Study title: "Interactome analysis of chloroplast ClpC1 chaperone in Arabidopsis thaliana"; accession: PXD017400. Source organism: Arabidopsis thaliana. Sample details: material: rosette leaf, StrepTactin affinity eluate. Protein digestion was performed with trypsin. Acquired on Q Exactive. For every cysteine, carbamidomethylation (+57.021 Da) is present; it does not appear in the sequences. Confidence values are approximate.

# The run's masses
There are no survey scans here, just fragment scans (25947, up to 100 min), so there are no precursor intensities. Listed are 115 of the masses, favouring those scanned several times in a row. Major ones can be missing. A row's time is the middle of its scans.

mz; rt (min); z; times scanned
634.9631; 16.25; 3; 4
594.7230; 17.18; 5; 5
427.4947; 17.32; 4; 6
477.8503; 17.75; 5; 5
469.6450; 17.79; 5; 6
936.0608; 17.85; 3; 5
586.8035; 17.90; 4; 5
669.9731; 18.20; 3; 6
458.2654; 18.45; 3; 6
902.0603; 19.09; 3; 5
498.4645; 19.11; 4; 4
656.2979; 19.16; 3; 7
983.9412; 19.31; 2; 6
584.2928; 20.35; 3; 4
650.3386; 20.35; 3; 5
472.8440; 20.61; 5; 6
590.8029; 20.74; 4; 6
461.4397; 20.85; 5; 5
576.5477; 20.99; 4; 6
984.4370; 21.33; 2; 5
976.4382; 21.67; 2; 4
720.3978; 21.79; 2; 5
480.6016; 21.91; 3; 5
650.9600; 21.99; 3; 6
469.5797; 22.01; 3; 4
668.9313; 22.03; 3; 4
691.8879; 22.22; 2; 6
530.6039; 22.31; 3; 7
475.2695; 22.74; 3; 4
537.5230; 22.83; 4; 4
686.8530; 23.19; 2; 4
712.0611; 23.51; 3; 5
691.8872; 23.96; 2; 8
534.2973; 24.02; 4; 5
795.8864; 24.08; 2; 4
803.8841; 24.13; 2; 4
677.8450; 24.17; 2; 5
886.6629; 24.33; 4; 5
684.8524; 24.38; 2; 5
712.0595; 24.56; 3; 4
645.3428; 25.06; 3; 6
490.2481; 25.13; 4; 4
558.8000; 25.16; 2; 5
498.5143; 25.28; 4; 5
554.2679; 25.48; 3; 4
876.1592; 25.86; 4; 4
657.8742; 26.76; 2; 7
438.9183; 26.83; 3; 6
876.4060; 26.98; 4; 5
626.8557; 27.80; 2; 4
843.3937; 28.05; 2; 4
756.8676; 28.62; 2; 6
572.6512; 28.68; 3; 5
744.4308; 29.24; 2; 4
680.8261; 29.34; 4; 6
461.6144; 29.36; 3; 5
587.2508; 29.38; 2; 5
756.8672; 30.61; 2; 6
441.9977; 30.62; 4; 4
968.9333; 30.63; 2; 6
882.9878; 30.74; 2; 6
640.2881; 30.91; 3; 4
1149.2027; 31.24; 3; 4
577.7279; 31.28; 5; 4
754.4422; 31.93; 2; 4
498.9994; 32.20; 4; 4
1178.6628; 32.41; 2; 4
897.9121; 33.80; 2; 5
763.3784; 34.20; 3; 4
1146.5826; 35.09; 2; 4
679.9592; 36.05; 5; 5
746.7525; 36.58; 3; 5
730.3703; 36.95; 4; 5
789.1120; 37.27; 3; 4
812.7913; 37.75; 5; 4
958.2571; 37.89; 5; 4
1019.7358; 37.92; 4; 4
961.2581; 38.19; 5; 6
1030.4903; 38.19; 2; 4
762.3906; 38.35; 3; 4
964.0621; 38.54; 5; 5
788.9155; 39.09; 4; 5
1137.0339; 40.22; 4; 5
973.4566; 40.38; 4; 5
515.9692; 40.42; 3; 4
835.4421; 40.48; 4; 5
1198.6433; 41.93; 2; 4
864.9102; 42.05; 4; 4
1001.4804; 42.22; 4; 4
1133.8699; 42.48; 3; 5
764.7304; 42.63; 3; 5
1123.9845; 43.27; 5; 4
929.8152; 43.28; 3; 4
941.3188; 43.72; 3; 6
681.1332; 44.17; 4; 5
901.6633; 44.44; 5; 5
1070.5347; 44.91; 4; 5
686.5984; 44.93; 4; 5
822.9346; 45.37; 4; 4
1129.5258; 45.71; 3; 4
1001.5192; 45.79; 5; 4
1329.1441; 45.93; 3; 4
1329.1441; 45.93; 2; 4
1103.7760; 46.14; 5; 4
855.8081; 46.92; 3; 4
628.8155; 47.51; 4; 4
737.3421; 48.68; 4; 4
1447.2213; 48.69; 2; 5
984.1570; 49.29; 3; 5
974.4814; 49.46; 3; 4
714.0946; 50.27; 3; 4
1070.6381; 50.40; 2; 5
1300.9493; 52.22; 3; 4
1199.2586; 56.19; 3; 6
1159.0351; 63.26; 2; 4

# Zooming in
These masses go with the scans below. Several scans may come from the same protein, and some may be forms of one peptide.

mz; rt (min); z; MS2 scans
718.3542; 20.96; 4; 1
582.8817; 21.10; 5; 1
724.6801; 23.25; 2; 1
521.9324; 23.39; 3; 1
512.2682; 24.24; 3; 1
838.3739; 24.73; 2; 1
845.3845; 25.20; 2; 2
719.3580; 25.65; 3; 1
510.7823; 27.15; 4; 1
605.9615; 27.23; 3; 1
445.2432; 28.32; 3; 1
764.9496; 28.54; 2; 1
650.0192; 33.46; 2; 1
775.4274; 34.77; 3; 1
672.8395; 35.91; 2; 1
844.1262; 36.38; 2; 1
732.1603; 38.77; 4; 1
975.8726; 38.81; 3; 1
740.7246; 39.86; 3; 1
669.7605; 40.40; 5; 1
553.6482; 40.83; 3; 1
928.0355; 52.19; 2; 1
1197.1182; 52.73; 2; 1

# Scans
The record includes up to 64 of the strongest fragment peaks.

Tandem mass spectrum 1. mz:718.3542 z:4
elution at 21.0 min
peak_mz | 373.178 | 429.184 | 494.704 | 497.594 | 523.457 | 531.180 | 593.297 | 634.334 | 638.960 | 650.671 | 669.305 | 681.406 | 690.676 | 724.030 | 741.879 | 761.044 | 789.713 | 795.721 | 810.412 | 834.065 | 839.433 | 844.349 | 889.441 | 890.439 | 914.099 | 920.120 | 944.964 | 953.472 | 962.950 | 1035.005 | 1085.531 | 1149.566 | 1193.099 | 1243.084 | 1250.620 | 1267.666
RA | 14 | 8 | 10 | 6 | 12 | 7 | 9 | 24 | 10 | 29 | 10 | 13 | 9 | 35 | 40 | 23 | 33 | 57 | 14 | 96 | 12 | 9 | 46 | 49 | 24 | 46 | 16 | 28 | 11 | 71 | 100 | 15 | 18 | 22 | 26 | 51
Fragment matches: {"1267.67": "y11", "634.33": "y11++", "741.88": "y14++", "810.41": "y15++", "889.44": "y17++", "593.30": "y17+++", "953.47": "y18++", "1035.01": "y19++", "1085.53": "y20++", "724.03": "y20+++", "1149.57": "y21++", "795.72": "y22+++", "834.07": "y23+++", "1250.62": "y11-NH3", "944.96": "y18-NH3++"}
Proposed peptide: ISGLDSQTYQTGHGSAPPPRDESTLQK (strong)

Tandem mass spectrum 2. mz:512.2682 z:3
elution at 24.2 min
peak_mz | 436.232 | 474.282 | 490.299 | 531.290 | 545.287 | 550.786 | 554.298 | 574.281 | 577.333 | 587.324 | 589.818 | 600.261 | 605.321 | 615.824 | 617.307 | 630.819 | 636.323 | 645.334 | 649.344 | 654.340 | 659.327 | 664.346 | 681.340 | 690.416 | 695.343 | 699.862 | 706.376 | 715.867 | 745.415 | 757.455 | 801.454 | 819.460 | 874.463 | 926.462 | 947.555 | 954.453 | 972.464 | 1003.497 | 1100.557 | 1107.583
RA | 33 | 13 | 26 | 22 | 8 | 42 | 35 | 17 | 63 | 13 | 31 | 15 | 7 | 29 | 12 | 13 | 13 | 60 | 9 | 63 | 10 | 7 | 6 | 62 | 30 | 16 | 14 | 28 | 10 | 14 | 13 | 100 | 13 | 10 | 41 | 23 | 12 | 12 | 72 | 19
Fragment matches: {"490.30": "y4", "577.33": "y5", "690.42": "y6", "819.46": "y7", "947.56": "y8", "474.28": "y8++", "1107.58": "y9", "554.30": "y9++", "589.82": "y10++", "654.34": "y11++", "801.45": "y7-H2O", "545.29": "y9-H2O++", "645.33": "y11-H2O++"}
Proposed peptide: NIEACKELSTITR (very strong)

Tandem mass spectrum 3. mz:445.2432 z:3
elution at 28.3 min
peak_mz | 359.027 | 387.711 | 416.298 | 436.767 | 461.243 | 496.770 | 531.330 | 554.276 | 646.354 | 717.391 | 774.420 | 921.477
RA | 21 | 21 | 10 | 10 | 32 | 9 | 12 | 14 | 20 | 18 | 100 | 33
Fragment matches: {"416.30": "y3", "531.33": "y4", "646.35": "y5", "717.39": "y6", "774.42": "y7", "387.71": "y7++", "921.48": "y8", "461.24": "y8++", "496.77": "y9++", "554.28": "y10++"}
Proposed peptide: LLDAFGADDLKR (very strong)

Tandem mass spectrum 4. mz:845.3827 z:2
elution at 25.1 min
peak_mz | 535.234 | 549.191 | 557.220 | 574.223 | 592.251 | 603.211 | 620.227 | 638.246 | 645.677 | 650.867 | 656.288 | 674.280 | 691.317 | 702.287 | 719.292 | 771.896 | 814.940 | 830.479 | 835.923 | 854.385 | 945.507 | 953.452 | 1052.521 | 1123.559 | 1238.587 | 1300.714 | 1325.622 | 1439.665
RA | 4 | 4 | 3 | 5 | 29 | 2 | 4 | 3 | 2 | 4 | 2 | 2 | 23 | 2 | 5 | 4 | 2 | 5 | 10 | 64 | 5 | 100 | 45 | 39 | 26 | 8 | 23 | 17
Fragment matches: {"535.23": "y4", "592.25": "y5", "691.32": "y6", "854.39": "y7", "953.45": "y8", "1052.52": "y9", "1123.56": "y10", "1238.59": "y11", "1325.62": "y12", "1439.67": "y13", "638.25": "b6", "549.19": "b5-H2O", "620.23": "b6-H2O"}
Proposed peptide: YSNSDAVVYVGCGE(+14.02)R (moderate); else YSNSDAVVYVGCGER(+14.02) (very weak)
The doubt is over which residue is modified.

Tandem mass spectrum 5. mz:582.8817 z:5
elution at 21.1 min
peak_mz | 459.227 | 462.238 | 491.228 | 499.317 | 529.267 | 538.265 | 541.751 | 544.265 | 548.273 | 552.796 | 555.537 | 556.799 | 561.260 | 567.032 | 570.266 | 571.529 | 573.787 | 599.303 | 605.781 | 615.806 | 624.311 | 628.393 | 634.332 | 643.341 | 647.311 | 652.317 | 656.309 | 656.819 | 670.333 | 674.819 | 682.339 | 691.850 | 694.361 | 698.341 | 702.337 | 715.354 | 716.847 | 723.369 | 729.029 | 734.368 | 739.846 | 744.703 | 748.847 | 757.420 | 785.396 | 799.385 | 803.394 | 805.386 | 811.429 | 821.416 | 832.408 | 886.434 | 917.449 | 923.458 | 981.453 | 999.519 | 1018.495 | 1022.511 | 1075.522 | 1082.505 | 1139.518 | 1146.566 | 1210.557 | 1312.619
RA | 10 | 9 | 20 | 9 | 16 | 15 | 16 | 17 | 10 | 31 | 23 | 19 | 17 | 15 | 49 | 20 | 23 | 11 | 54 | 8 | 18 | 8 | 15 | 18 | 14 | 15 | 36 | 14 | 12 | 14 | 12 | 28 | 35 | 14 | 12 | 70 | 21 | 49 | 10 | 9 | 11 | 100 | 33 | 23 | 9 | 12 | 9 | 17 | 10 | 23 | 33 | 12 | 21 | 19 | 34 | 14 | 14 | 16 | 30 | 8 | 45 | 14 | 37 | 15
Fragment matches: {"821.42": "y6", "981.45": "y7", "491.23": "y7++", "1082.51": "y8", "541.75": "y8++", "1139.52": "y9", "570.27": "y9++", "1210.56": "y10", "605.78": "y10++", "656.31": "y11++", "748.85": "y13++", "805.39": "y14++", "832.41": "y22+++", "1312.62": "y23++", "886.43": "b17++", "757.42": "y6-CH4SO", "803.39": "y6-H2O", "917.45": "y7-CH4SO", "459.23": "y7-CH4SO++", "1018.50": "y8-CH4SO", "1075.52": "y9-CH4SO", "538.27": "y9-CH4SO++", "647.31": "y11-H2O++", "716.85": "y13-CH4SO++", "739.85": "y13-H2O++", "561.26": "b11-NH3++", "462.24": "internal-YLNA"}
Proposed peptide: SQAETGEIKGHYLNATAGTCEEM(+15.99)IKR (weak); else SQAETGEIKGHYLNATAGTCEEM(+15.99)LKR (weak)
I/L variants: identical fragment masses.

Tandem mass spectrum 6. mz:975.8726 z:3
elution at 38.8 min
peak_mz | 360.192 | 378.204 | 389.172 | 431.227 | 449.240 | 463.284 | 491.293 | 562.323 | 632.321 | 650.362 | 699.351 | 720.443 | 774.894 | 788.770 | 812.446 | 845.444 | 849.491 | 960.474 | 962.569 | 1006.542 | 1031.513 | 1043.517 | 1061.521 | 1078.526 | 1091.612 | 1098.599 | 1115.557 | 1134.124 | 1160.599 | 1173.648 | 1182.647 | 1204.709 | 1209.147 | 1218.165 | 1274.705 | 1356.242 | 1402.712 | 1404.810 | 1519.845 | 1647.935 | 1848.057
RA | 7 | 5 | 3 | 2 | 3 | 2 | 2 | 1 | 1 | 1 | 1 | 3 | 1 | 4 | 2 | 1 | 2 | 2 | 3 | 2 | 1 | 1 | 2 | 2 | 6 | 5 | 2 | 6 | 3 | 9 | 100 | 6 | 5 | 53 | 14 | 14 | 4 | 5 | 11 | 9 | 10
Fragment matches: {"720.44": "y6", "849.49": "y7", "962.57": "y8", "1091.61": "y9", "1204.71": "y10", "1404.81": "y12", "1519.85": "y13", "1647.94": "y14", "1848.06": "y16", "1098.60": "y19++", "1134.12": "y20++", "1182.65": "y21++", "1218.17": "y22++", "1274.71": "y23++", "1356.24": "y24++", "378.20": "b3", "491.29": "b4", "562.32": "b5", "1173.65": "y21-H2O++", "1209.15": "y22-H2O++", "360.19": "b3-H2O", "1061.52": "b10-NH3", "449.24": "internal-TYIA"}
Proposed peptide: ITYIAPAGQYSLKDTVIELEFQGIKK (very strong)

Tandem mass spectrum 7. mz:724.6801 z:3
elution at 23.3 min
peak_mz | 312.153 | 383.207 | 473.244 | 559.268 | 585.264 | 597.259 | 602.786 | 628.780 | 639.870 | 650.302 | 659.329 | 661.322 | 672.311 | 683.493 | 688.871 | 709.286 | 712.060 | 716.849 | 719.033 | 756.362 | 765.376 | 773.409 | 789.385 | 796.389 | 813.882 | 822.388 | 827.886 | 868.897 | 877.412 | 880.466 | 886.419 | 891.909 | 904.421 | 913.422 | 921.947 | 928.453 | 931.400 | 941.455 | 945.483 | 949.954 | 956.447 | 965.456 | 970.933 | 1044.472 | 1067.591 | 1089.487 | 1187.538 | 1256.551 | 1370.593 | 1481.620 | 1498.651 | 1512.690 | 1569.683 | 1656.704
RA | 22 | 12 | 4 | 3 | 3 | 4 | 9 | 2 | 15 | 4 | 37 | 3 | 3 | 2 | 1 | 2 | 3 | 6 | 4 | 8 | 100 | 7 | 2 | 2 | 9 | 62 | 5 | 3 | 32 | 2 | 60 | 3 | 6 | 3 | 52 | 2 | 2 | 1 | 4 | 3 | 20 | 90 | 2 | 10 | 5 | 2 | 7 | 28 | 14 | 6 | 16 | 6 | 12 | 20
Fragment matches: {"661.32": "y6", "789.39": "y7", "945.48": "y8", "473.24": "y8++", "559.27": "y10++", "602.79": "y11++", "659.33": "y12++", "716.85": "y13++", "765.38": "y14++", "822.39": "y15++", "886.42": "y16++", "921.95": "y17++", "965.46": "y18++", "756.36": "b14++", "928.45": "y8-NH3", "1187.54": "y11-NH3", "1512.69": "y14-NH3", "813.88": "y15-NH3++", "877.41": "y16-H2O++", "913.42": "y17-NH3++", "956.45": "y18-H2O++", "312.15": "b3-H2O"}
Proposed peptide: (+42.01)-SISAQNPDISGDRQSGQDVR (very strong)

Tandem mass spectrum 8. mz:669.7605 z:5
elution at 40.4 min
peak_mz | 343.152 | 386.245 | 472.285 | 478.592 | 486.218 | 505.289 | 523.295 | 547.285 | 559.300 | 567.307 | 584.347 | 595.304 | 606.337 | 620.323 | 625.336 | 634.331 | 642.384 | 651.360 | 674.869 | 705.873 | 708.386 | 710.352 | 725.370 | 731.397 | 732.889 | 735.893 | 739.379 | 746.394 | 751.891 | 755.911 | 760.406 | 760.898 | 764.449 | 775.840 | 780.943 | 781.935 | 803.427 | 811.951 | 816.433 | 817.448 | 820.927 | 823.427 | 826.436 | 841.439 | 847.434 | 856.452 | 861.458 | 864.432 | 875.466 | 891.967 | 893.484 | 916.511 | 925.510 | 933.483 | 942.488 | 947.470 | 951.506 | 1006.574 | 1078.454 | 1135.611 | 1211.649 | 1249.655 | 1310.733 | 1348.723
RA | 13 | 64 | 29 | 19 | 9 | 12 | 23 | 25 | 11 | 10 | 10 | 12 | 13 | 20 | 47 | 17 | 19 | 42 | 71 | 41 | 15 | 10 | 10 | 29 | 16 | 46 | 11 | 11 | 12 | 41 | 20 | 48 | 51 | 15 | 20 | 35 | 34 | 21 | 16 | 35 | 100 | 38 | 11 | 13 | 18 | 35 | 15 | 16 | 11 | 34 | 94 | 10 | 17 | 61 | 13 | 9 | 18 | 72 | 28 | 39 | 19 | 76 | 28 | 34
Fragment matches: {"386.25": "y4", "523.30": "y5", "651.36": "y6", "764.45": "y7", "893.48": "y8", "1006.57": "y9", "1135.61": "y10", "1249.66": "y11", "625.34": "y11++", "1348.72": "y12", "674.87": "y12++", "731.40": "y13++", "781.94": "y14++", "817.45": "y15++", "595.30": "b5", "708.39": "b6", "823.43": "b7", "951.51": "b8", "1211.65": "b10", "606.34": "b10++", "1310.73": "b11", "820.93": "b14++", "856.45": "b15++", "891.97": "b16++", "942.49": "b17++", "634.33": "y6-NH3", "875.47": "y8-H2O", "559.30": "y10-H2O++", "933.48": "b8-H2O", "847.43": "b15-H2O++", "567.31": "a5", "486.22": "internal-NELE"}
Proposed peptide: MVINHLDKLFVTNDAATIVNELEIQHPAAK (very strong)

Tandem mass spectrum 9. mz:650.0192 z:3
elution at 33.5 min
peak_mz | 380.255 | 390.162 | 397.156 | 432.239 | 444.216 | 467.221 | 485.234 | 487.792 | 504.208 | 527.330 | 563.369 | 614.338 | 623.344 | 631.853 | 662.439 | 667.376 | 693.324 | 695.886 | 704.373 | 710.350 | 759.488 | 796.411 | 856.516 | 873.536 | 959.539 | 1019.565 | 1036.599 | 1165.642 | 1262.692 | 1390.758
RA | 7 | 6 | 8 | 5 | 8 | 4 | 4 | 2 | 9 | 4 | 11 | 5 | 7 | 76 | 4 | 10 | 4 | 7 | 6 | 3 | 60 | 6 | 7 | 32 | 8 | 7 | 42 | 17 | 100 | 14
Fragment matches: {"563.37": "y4", "662.44": "y5", "759.49": "y6", "380.26": "y6++", "873.54": "y7", "1036.60": "y8", "1165.64": "y9", "1262.69": "y10", "631.85": "y10++", "667.38": "y11++", "1390.76": "y12", "695.89": "y12++", "444.22": "b4", "856.52": "y7-NH3", "1019.57": "y8-NH3", "623.34": "y10-NH3++"}
Proposed peptide: SLQDLGAPEYNPVFLKR via the M+1 peak (very strong)

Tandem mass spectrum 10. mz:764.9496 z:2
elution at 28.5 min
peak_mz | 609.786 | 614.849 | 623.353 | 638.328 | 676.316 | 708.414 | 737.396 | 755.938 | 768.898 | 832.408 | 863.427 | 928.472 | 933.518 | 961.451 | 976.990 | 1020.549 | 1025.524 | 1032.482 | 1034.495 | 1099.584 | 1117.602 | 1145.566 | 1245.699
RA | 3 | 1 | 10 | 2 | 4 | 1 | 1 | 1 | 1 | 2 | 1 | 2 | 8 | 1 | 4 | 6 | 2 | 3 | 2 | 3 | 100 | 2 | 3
Fragment matches: {"638.33": "y6", "737.40": "y7", "933.52": "y9", "1020.55": "y10", "1117.60": "y11", "1245.70": "y12", "623.35": "y12++", "1099.58": "y11-H2O", "755.94": "precursor-H2O++"}
Proposed peptide: IGIKPSPVVAAFSSR (very strong)

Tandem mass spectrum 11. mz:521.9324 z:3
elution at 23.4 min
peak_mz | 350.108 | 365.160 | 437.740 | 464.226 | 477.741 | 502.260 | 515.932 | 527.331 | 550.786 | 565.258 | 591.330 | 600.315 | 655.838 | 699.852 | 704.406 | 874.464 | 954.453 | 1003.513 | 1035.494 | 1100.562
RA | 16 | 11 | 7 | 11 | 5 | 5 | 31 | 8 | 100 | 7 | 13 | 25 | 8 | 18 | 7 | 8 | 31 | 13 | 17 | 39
Fragment matches: {"874.46": "y8", "437.74": "y8++", "502.26": "y9++", "1003.51": "b10", "1100.56": "b11", "699.85": "b14-H2O++", "515.93": "precursor-H2O+++"}
Proposed peptide: FGLEGGESLIPGMKE (very weak)

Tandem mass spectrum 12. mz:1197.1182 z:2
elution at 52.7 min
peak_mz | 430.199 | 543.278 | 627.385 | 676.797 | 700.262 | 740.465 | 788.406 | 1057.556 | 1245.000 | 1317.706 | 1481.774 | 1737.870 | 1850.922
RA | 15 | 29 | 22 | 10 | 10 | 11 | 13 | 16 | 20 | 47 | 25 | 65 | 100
Fragment matches: {"627.39": "y5", "740.47": "y6", "1057.56": "y9", "1317.71": "y11", "1737.87": "y14", "430.20": "b4", "543.28": "b5"}
Proposed peptide: DTVNIIQEYFLSDDIPELIR (strong)

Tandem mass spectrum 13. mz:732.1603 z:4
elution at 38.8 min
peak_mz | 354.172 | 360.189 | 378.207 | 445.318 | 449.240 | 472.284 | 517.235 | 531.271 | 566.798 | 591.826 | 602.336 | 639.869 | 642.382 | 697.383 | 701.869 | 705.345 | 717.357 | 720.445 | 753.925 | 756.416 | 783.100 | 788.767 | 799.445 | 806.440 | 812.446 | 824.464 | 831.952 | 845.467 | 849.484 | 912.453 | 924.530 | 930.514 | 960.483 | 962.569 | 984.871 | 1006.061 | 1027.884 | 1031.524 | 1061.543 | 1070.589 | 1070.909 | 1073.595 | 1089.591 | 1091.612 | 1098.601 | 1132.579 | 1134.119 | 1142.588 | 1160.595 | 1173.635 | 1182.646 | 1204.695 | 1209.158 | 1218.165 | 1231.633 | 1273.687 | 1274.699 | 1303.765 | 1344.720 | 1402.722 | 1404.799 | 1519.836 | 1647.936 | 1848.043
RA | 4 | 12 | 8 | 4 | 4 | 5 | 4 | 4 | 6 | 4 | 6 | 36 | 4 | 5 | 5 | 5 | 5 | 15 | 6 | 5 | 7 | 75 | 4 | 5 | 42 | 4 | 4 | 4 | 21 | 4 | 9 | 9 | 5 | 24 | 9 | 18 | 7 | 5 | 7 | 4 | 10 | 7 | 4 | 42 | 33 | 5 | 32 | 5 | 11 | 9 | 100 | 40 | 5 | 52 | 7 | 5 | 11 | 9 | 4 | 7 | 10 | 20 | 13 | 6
Same neutral mass as scan 6, at another charge and at about the same time. Recurring here: scan 6's y13, y14, y16, y19++, y20++, y21++, y22++ and y23++.
Fragment matches: {"445.32": "y4", "720.45": "y6", "849.48": "y7", "962.57": "y8", "1091.61": "y9", "1204.70": "y10", "1303.77": "y11", "1519.84": "y13", "1647.94": "y14", "824.46": "y14++", "1848.04": "y16", "924.53": "y16++", "1006.06": "y17++", "1098.60": "y19++", "1134.12": "y20++", "756.42": "y20+++", "1182.65": "y21++", "788.77": "y21+++", "1218.17": "y22++", "812.45": "y22+++", "1274.70": "y23++", "378.21": "b3", "1073.60": "y9-H2O", "1089.59": "y19-H2O++", "1173.64": "y21-H2O++", "1209.16": "y22-H2O++", "360.19": "b3-H2O", "449.24": "internal-TYIA"}
Proposed peptide: ITYIAPAGQYSLKDTVIELEFQGIKK (very strong)

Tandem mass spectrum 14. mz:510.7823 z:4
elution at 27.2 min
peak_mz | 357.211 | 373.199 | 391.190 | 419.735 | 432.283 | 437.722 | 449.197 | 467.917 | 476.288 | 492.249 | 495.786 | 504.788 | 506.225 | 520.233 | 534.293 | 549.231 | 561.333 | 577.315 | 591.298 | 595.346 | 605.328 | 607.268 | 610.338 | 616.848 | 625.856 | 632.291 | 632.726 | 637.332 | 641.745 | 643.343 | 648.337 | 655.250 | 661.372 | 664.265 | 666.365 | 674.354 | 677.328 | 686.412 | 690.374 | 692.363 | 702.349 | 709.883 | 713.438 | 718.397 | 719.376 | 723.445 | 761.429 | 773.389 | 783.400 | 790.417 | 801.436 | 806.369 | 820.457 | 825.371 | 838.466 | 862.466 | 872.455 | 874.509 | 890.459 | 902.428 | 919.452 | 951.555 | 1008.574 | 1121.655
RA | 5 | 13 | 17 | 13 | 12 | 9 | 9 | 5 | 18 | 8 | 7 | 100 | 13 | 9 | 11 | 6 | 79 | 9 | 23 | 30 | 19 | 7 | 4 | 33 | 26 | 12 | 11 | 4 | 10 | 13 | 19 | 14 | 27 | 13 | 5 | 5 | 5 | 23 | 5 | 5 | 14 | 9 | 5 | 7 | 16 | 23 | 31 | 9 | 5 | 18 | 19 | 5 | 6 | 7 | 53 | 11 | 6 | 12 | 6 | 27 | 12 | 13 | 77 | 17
Fragment matches: {"432.28": "y4", "595.35": "y5", "723.45": "y6", "838.47": "y7", "419.74": "y7++", "951.56": "y8", "476.29": "y8++", "1008.57": "y9", "504.79": "y9++", "1121.66": "y10", "561.33": "y10++", "625.86": "y11++", "661.37": "y12++", "718.40": "y13++", "534.29": "b4", "605.33": "b5", "719.38": "b6", "790.42": "b7", "919.45": "b8", "820.46": "y7-H2O", "495.79": "y9-H2O++", "616.85": "y11-H2O++", "709.88": "y13-NH3++", "702.35": "b6-NH3", "773.39": "b7-NH3", "902.43": "b8-NH3", "492.25": "internal-KEYA"}
Proposed peptide: LKEYANAEIGLDKYAITK (very strong)

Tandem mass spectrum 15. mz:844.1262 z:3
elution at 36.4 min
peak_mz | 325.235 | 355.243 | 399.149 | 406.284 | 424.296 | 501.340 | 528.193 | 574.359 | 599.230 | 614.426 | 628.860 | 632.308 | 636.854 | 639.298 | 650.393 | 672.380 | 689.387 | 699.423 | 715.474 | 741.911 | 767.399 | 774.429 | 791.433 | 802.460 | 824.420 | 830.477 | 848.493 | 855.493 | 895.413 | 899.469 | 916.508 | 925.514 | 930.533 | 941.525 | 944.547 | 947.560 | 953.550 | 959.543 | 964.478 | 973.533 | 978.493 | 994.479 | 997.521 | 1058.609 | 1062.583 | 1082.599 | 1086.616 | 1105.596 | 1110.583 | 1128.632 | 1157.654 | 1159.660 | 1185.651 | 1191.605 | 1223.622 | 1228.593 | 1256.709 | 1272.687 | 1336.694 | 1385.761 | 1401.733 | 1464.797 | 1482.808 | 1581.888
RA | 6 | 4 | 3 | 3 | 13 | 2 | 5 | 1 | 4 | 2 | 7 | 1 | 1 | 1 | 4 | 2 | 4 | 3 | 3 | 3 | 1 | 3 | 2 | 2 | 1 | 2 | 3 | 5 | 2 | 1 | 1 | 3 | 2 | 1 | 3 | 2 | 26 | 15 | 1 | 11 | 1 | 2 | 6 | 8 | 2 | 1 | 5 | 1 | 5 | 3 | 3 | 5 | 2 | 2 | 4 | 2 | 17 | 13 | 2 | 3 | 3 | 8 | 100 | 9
Fragment matches: {"1272.69": "y12", "636.85": "y12++", "1385.76": "y13", "1482.81": "y14", "741.91": "y14++", "1581.89": "y15", "791.43": "y15++", "1464.80": "y14-H2O"}
Proposed peptide: IESRPNHNVPIRLVDEANVGTAK via the M+1 peak (weak)

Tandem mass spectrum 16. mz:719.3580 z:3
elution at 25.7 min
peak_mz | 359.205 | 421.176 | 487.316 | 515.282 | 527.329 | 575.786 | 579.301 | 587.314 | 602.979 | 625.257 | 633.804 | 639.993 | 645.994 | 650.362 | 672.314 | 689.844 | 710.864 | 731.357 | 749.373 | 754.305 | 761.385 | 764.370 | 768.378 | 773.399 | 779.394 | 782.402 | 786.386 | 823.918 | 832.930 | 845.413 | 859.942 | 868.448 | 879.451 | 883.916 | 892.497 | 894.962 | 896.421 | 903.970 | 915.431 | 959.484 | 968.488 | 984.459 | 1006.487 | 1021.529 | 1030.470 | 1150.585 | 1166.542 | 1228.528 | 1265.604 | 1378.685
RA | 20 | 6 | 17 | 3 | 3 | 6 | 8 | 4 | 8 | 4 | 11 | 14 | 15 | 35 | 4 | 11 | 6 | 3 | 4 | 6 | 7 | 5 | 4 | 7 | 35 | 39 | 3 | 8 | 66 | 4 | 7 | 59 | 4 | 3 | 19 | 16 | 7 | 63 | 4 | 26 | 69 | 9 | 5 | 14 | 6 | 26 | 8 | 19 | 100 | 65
Fragment matches: {"359.21": "y3", "650.36": "y5", "779.39": "y6", "892.50": "y7", "1021.53": "y8", "1150.59": "y9", "575.79": "y9++", "1265.60": "y10", "1378.69": "y11", "689.84": "y11++", "782.40": "y13++", "832.93": "y14++", "868.45": "y15++", "903.97": "y16++", "602.98": "y16+++", "968.49": "y17++", "645.99": "y17+++", "421.18": "b4", "1006.49": "b10", "761.39": "y6-H2O", "773.40": "y13-H2O++", "823.92": "y14-H2O++", "859.94": "y15-NH3++", "894.96": "y16-H2O++", "959.48": "y17-H2O++"}
Proposed peptide: GYEAATGKIDEELEYKSPR (very strong)

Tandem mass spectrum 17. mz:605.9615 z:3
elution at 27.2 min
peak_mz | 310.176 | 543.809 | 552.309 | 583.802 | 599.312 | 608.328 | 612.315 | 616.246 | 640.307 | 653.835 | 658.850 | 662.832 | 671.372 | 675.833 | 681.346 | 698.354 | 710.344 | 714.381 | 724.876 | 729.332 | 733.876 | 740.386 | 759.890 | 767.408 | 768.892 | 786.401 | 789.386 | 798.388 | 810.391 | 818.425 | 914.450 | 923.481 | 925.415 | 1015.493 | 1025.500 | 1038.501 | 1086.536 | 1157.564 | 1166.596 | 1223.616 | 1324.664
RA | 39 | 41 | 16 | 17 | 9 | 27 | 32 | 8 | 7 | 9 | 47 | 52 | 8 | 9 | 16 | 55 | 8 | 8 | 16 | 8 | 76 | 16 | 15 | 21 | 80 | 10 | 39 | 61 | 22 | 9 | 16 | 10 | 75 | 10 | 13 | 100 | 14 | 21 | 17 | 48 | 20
Compared with scan 16, the neutral mass is about 340.19 Da lighter. Shifted by that mass: that scan's y5 to 310.18 (y2 here), y8 to 681.35 (y5 here), y9 to 810.39 (y6 here), y10 to 925.42 (y7 here), y11 to 1038.50 (y8 here).
Fragment matches: {"310.18": "y2", "681.35": "y5", "810.39": "y6", "925.42": "y7", "1038.50": "y8", "1166.60": "y9", "583.80": "y9++", "1223.62": "y10", "612.32": "y10++", "1324.66": "y11", "662.83": "y11++", "698.35": "y12++", "733.88": "y13++", "798.39": "y14++", "653.84": "y11-H2O++", "789.39": "y14-H2O++"}
Proposed peptide: GYEAATGKIDEELEYK (very strong)

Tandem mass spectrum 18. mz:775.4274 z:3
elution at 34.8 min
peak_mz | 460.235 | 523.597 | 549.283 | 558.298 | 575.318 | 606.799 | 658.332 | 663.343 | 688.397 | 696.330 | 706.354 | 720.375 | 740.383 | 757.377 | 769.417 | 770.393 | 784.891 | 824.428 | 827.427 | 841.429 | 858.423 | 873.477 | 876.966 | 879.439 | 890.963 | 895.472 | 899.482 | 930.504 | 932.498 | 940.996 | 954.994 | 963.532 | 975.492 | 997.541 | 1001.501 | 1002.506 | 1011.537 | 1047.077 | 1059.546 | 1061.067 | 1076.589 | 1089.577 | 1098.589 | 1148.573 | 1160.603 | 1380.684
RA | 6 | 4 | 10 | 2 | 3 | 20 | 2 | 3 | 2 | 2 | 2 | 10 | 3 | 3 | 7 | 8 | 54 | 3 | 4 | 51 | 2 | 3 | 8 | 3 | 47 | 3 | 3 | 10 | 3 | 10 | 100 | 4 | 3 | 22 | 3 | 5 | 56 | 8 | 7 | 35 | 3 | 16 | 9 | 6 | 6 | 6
Fragment matches: {"549.28": "b9++", "606.80": "b10++", "663.34": "b11++", "720.38": "b12++", "784.89": "b13++", "841.43": "b14++", "890.96": "b15++", "954.99": "b16++", "1011.54": "b17++", "1061.07": "b18++", "1089.58": "b19++", "769.42": "precursor-H2O+++"}
Proposed peptide: AREVLQREDDLNEIVQLVGK (very strong)

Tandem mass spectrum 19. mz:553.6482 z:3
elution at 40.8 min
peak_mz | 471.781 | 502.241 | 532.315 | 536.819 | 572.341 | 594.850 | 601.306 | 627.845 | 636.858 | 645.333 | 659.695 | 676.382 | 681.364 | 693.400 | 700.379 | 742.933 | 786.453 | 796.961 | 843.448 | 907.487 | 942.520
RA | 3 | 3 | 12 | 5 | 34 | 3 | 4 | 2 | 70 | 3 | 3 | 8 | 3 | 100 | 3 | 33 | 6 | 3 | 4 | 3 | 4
Fragment matches: {"532.32": "y4", "536.82": "y9++", "572.34": "y10++", "636.86": "y11++", "693.40": "y12++", "742.93": "y13++", "786.45": "y14++", "700.38": "b7", "843.45": "y7-NH3", "942.52": "y8-NH3", "627.85": "y11-H2O++"}
Proposed peptide: SSVLEALVGRDFLPR (very strong)

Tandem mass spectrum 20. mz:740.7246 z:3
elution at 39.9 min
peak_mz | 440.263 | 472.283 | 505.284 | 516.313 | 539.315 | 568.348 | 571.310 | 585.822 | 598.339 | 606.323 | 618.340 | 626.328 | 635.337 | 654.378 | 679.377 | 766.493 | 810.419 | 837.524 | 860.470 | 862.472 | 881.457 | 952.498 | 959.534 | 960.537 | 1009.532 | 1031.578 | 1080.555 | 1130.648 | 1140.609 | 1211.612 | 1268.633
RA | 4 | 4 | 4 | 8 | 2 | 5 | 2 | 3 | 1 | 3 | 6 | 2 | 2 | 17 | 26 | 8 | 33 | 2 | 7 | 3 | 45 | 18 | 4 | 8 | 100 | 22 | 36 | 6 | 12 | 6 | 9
Fragment matches: {"516.31": "y4", "679.38": "y5", "810.42": "y6", "881.46": "y7", "952.50": "y8", "1009.53": "y9", "1080.56": "y10", "1211.61": "y11", "1268.63": "y12", "568.35": "b6", "766.49": "b8", "837.52": "b9", "505.28": "b11++", "1140.61": "b12", "606.32": "b13++", "626.33": "b14-NH3++"}
Proposed peptide: KVSGPVVVADGMAGAAMYELVR (very strong)

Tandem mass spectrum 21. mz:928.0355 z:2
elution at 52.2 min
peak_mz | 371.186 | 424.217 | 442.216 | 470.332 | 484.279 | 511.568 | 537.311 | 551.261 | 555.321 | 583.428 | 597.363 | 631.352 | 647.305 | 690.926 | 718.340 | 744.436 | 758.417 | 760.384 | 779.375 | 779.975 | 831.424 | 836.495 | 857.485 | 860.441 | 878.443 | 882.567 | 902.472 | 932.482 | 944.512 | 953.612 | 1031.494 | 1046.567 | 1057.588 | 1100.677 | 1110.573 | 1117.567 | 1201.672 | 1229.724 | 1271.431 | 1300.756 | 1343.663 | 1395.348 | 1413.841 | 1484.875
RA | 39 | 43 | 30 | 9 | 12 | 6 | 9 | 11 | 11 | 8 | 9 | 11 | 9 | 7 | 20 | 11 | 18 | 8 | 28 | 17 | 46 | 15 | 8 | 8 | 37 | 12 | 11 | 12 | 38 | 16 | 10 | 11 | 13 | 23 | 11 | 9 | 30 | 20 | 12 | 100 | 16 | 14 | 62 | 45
Fragment matches: {"470.33": "y4", "583.43": "y5", "882.57": "y8", "953.61": "y9", "1100.68": "y10", "1229.72": "y11", "1300.76": "y12", "1413.84": "y13", "1484.88": "y14", "371.19": "b3", "555.32": "b5", "902.47": "b8", "424.22": "b4-H2O", "537.31": "b5-H2O"}
Proposed peptide: EQLAIAEFADALLIIPK (very strong)

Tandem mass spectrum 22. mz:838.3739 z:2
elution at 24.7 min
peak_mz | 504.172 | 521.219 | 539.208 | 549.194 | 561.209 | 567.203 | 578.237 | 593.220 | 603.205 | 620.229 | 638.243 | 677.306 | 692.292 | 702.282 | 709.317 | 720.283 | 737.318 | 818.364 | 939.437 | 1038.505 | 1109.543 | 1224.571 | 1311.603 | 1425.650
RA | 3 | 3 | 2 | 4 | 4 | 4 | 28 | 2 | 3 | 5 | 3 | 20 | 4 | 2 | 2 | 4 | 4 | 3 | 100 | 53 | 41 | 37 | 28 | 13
Fragment matches: {"521.22": "y4", "578.24": "y5", "677.31": "y6", "939.44": "y8", "1038.51": "y9", "1109.54": "y10", "1224.57": "y11", "1311.60": "y12", "1425.65": "y13", "567.20": "b5", "638.24": "b6", "737.32": "b7", "561.21": "y5-NH3", "549.19": "b5-H2O", "620.23": "b6-H2O", "720.28": "b7-NH3", "818.36": "b8-H2O", "539.21": "a5", "709.32": "a7"}
Proposed peptide: YSNSDAVVYVGCGER (very strong)

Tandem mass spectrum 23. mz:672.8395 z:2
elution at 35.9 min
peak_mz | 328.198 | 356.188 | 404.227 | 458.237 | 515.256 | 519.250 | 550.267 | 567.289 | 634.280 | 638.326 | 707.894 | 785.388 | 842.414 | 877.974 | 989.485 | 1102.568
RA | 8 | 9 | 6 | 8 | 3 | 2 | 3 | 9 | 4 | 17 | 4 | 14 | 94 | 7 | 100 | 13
Fragment matches: {"404.23": "y4", "567.29": "y5", "638.33": "y6", "785.39": "y7", "842.41": "y8", "989.49": "y9", "1102.57": "y10", "356.19": "b4", "550.27": "y5-NH3", "328.20": "a4"}
Proposed peptide: GANLFGFAYGTAR (very strong)

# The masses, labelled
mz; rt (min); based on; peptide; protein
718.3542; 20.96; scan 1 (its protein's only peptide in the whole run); ISGLDSQTYQTGHGSAPPPRDESTLQK; VPS9A (rests on one peptide)
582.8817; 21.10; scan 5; SQAETGEIKGHYLNATAGTCEEM(+15.99)IKR (I or L uncertain); rbcL
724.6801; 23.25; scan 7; (+42.01)-SISAQNPDISGDRQSGQDVR; CCT1
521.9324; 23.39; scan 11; FGLEGGESLIPGMKE (only a guess); 2-oxoglutarate dehydrogenase, mitochondrial (F4IWV2), if the peptide is right
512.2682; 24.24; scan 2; NIEACKELSTITR; CCT8
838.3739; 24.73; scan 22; YSNSDAVVYVGCGER; VHA-A
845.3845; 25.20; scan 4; YSNSDAVVYVGCGE(+14.02)R (site uncertain); VHA-A
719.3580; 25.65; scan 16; GYEAATGKIDEELEYKSPR; SBT1.3
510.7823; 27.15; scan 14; LKEYANAEIGLDKYAITK; CCT8
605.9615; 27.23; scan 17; GYEAATGKIDEELEYK; SBT1.3
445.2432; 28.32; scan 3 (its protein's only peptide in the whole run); LLDAFGADDLKR; hypothetical protein (A0A7G2DPA7) (rests on one peptide)
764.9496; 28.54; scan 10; IGIKPSPVVAAFSSR; SBT1.3
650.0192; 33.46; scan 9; SLQDLGAPEYNPVFLKR via the M+1 peak; MRF1
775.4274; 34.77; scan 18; AREVLQREDDLNEIVQLVGK; VHA-A
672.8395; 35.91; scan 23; GANLFGFAYGTAR; SBT1.3
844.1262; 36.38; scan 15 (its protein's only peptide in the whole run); IESRPNHNVPIRLVDEANVGTAK via the M+1 peak (only a guess); ADT3, if the peptide is right (rests on one peptide)
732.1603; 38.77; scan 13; ITYIAPAGQYSLKDTVIELEFQGIKK; VHA-A
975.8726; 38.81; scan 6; ITYIAPAGQYSLKDTVIELEFQGIKK; VHA-A
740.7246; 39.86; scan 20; KVSGPVVVADGMAGAAMYELVR; VHA-A
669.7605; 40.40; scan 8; MVINHLDKLFVTNDAATIVNELEIQHPAAK; CCT8
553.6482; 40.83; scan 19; SSVLEALVGRDFLPR; DRP3B (or a close relative)
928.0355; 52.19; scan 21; EQLAIAEFADALLIIPK; CCT1
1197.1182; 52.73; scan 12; DTVNIIQEYFLSDDIPELIR; MRF1

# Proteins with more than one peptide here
- Scans 2, 8 and 14: 3 peptides of T-complex protein 1 subunit theta (CCT8, Q94K05). These scans cover residues 32-44, 55-84 and 426-443 of its 549 residues.
- Scans 4, 6, 13, 18, 20 and 22: 4 peptides of V-type proton ATPase catalytic subunit A (VHA-A, O23654). These scans cover residues 26-47, 178-203, 268-282 and 482-501 of its 623 residues.
- Scans 7 and 21: 2 peptides of T-complex protein 1 subunit alpha (CCT1, P28769). These scans cover residues 2-21 and 437-453 of its 545 residues.
- Scans 9 and 12: 2 peptides of MA3 DOMAIN-CONTAINING TRANSLATION REGULATORY FACTOR 1 (MRF1, Q94BR1). These scans cover residues 424-460 of its 702 residues.
- Scans 10, 16, 17 and 23: 4 peptides of Subtilisin-like protease SBT1.3 (SBT1.3, Q9FLI4). These scans cover residues 204-222, 242-254 and 496-510 of its 780 residues.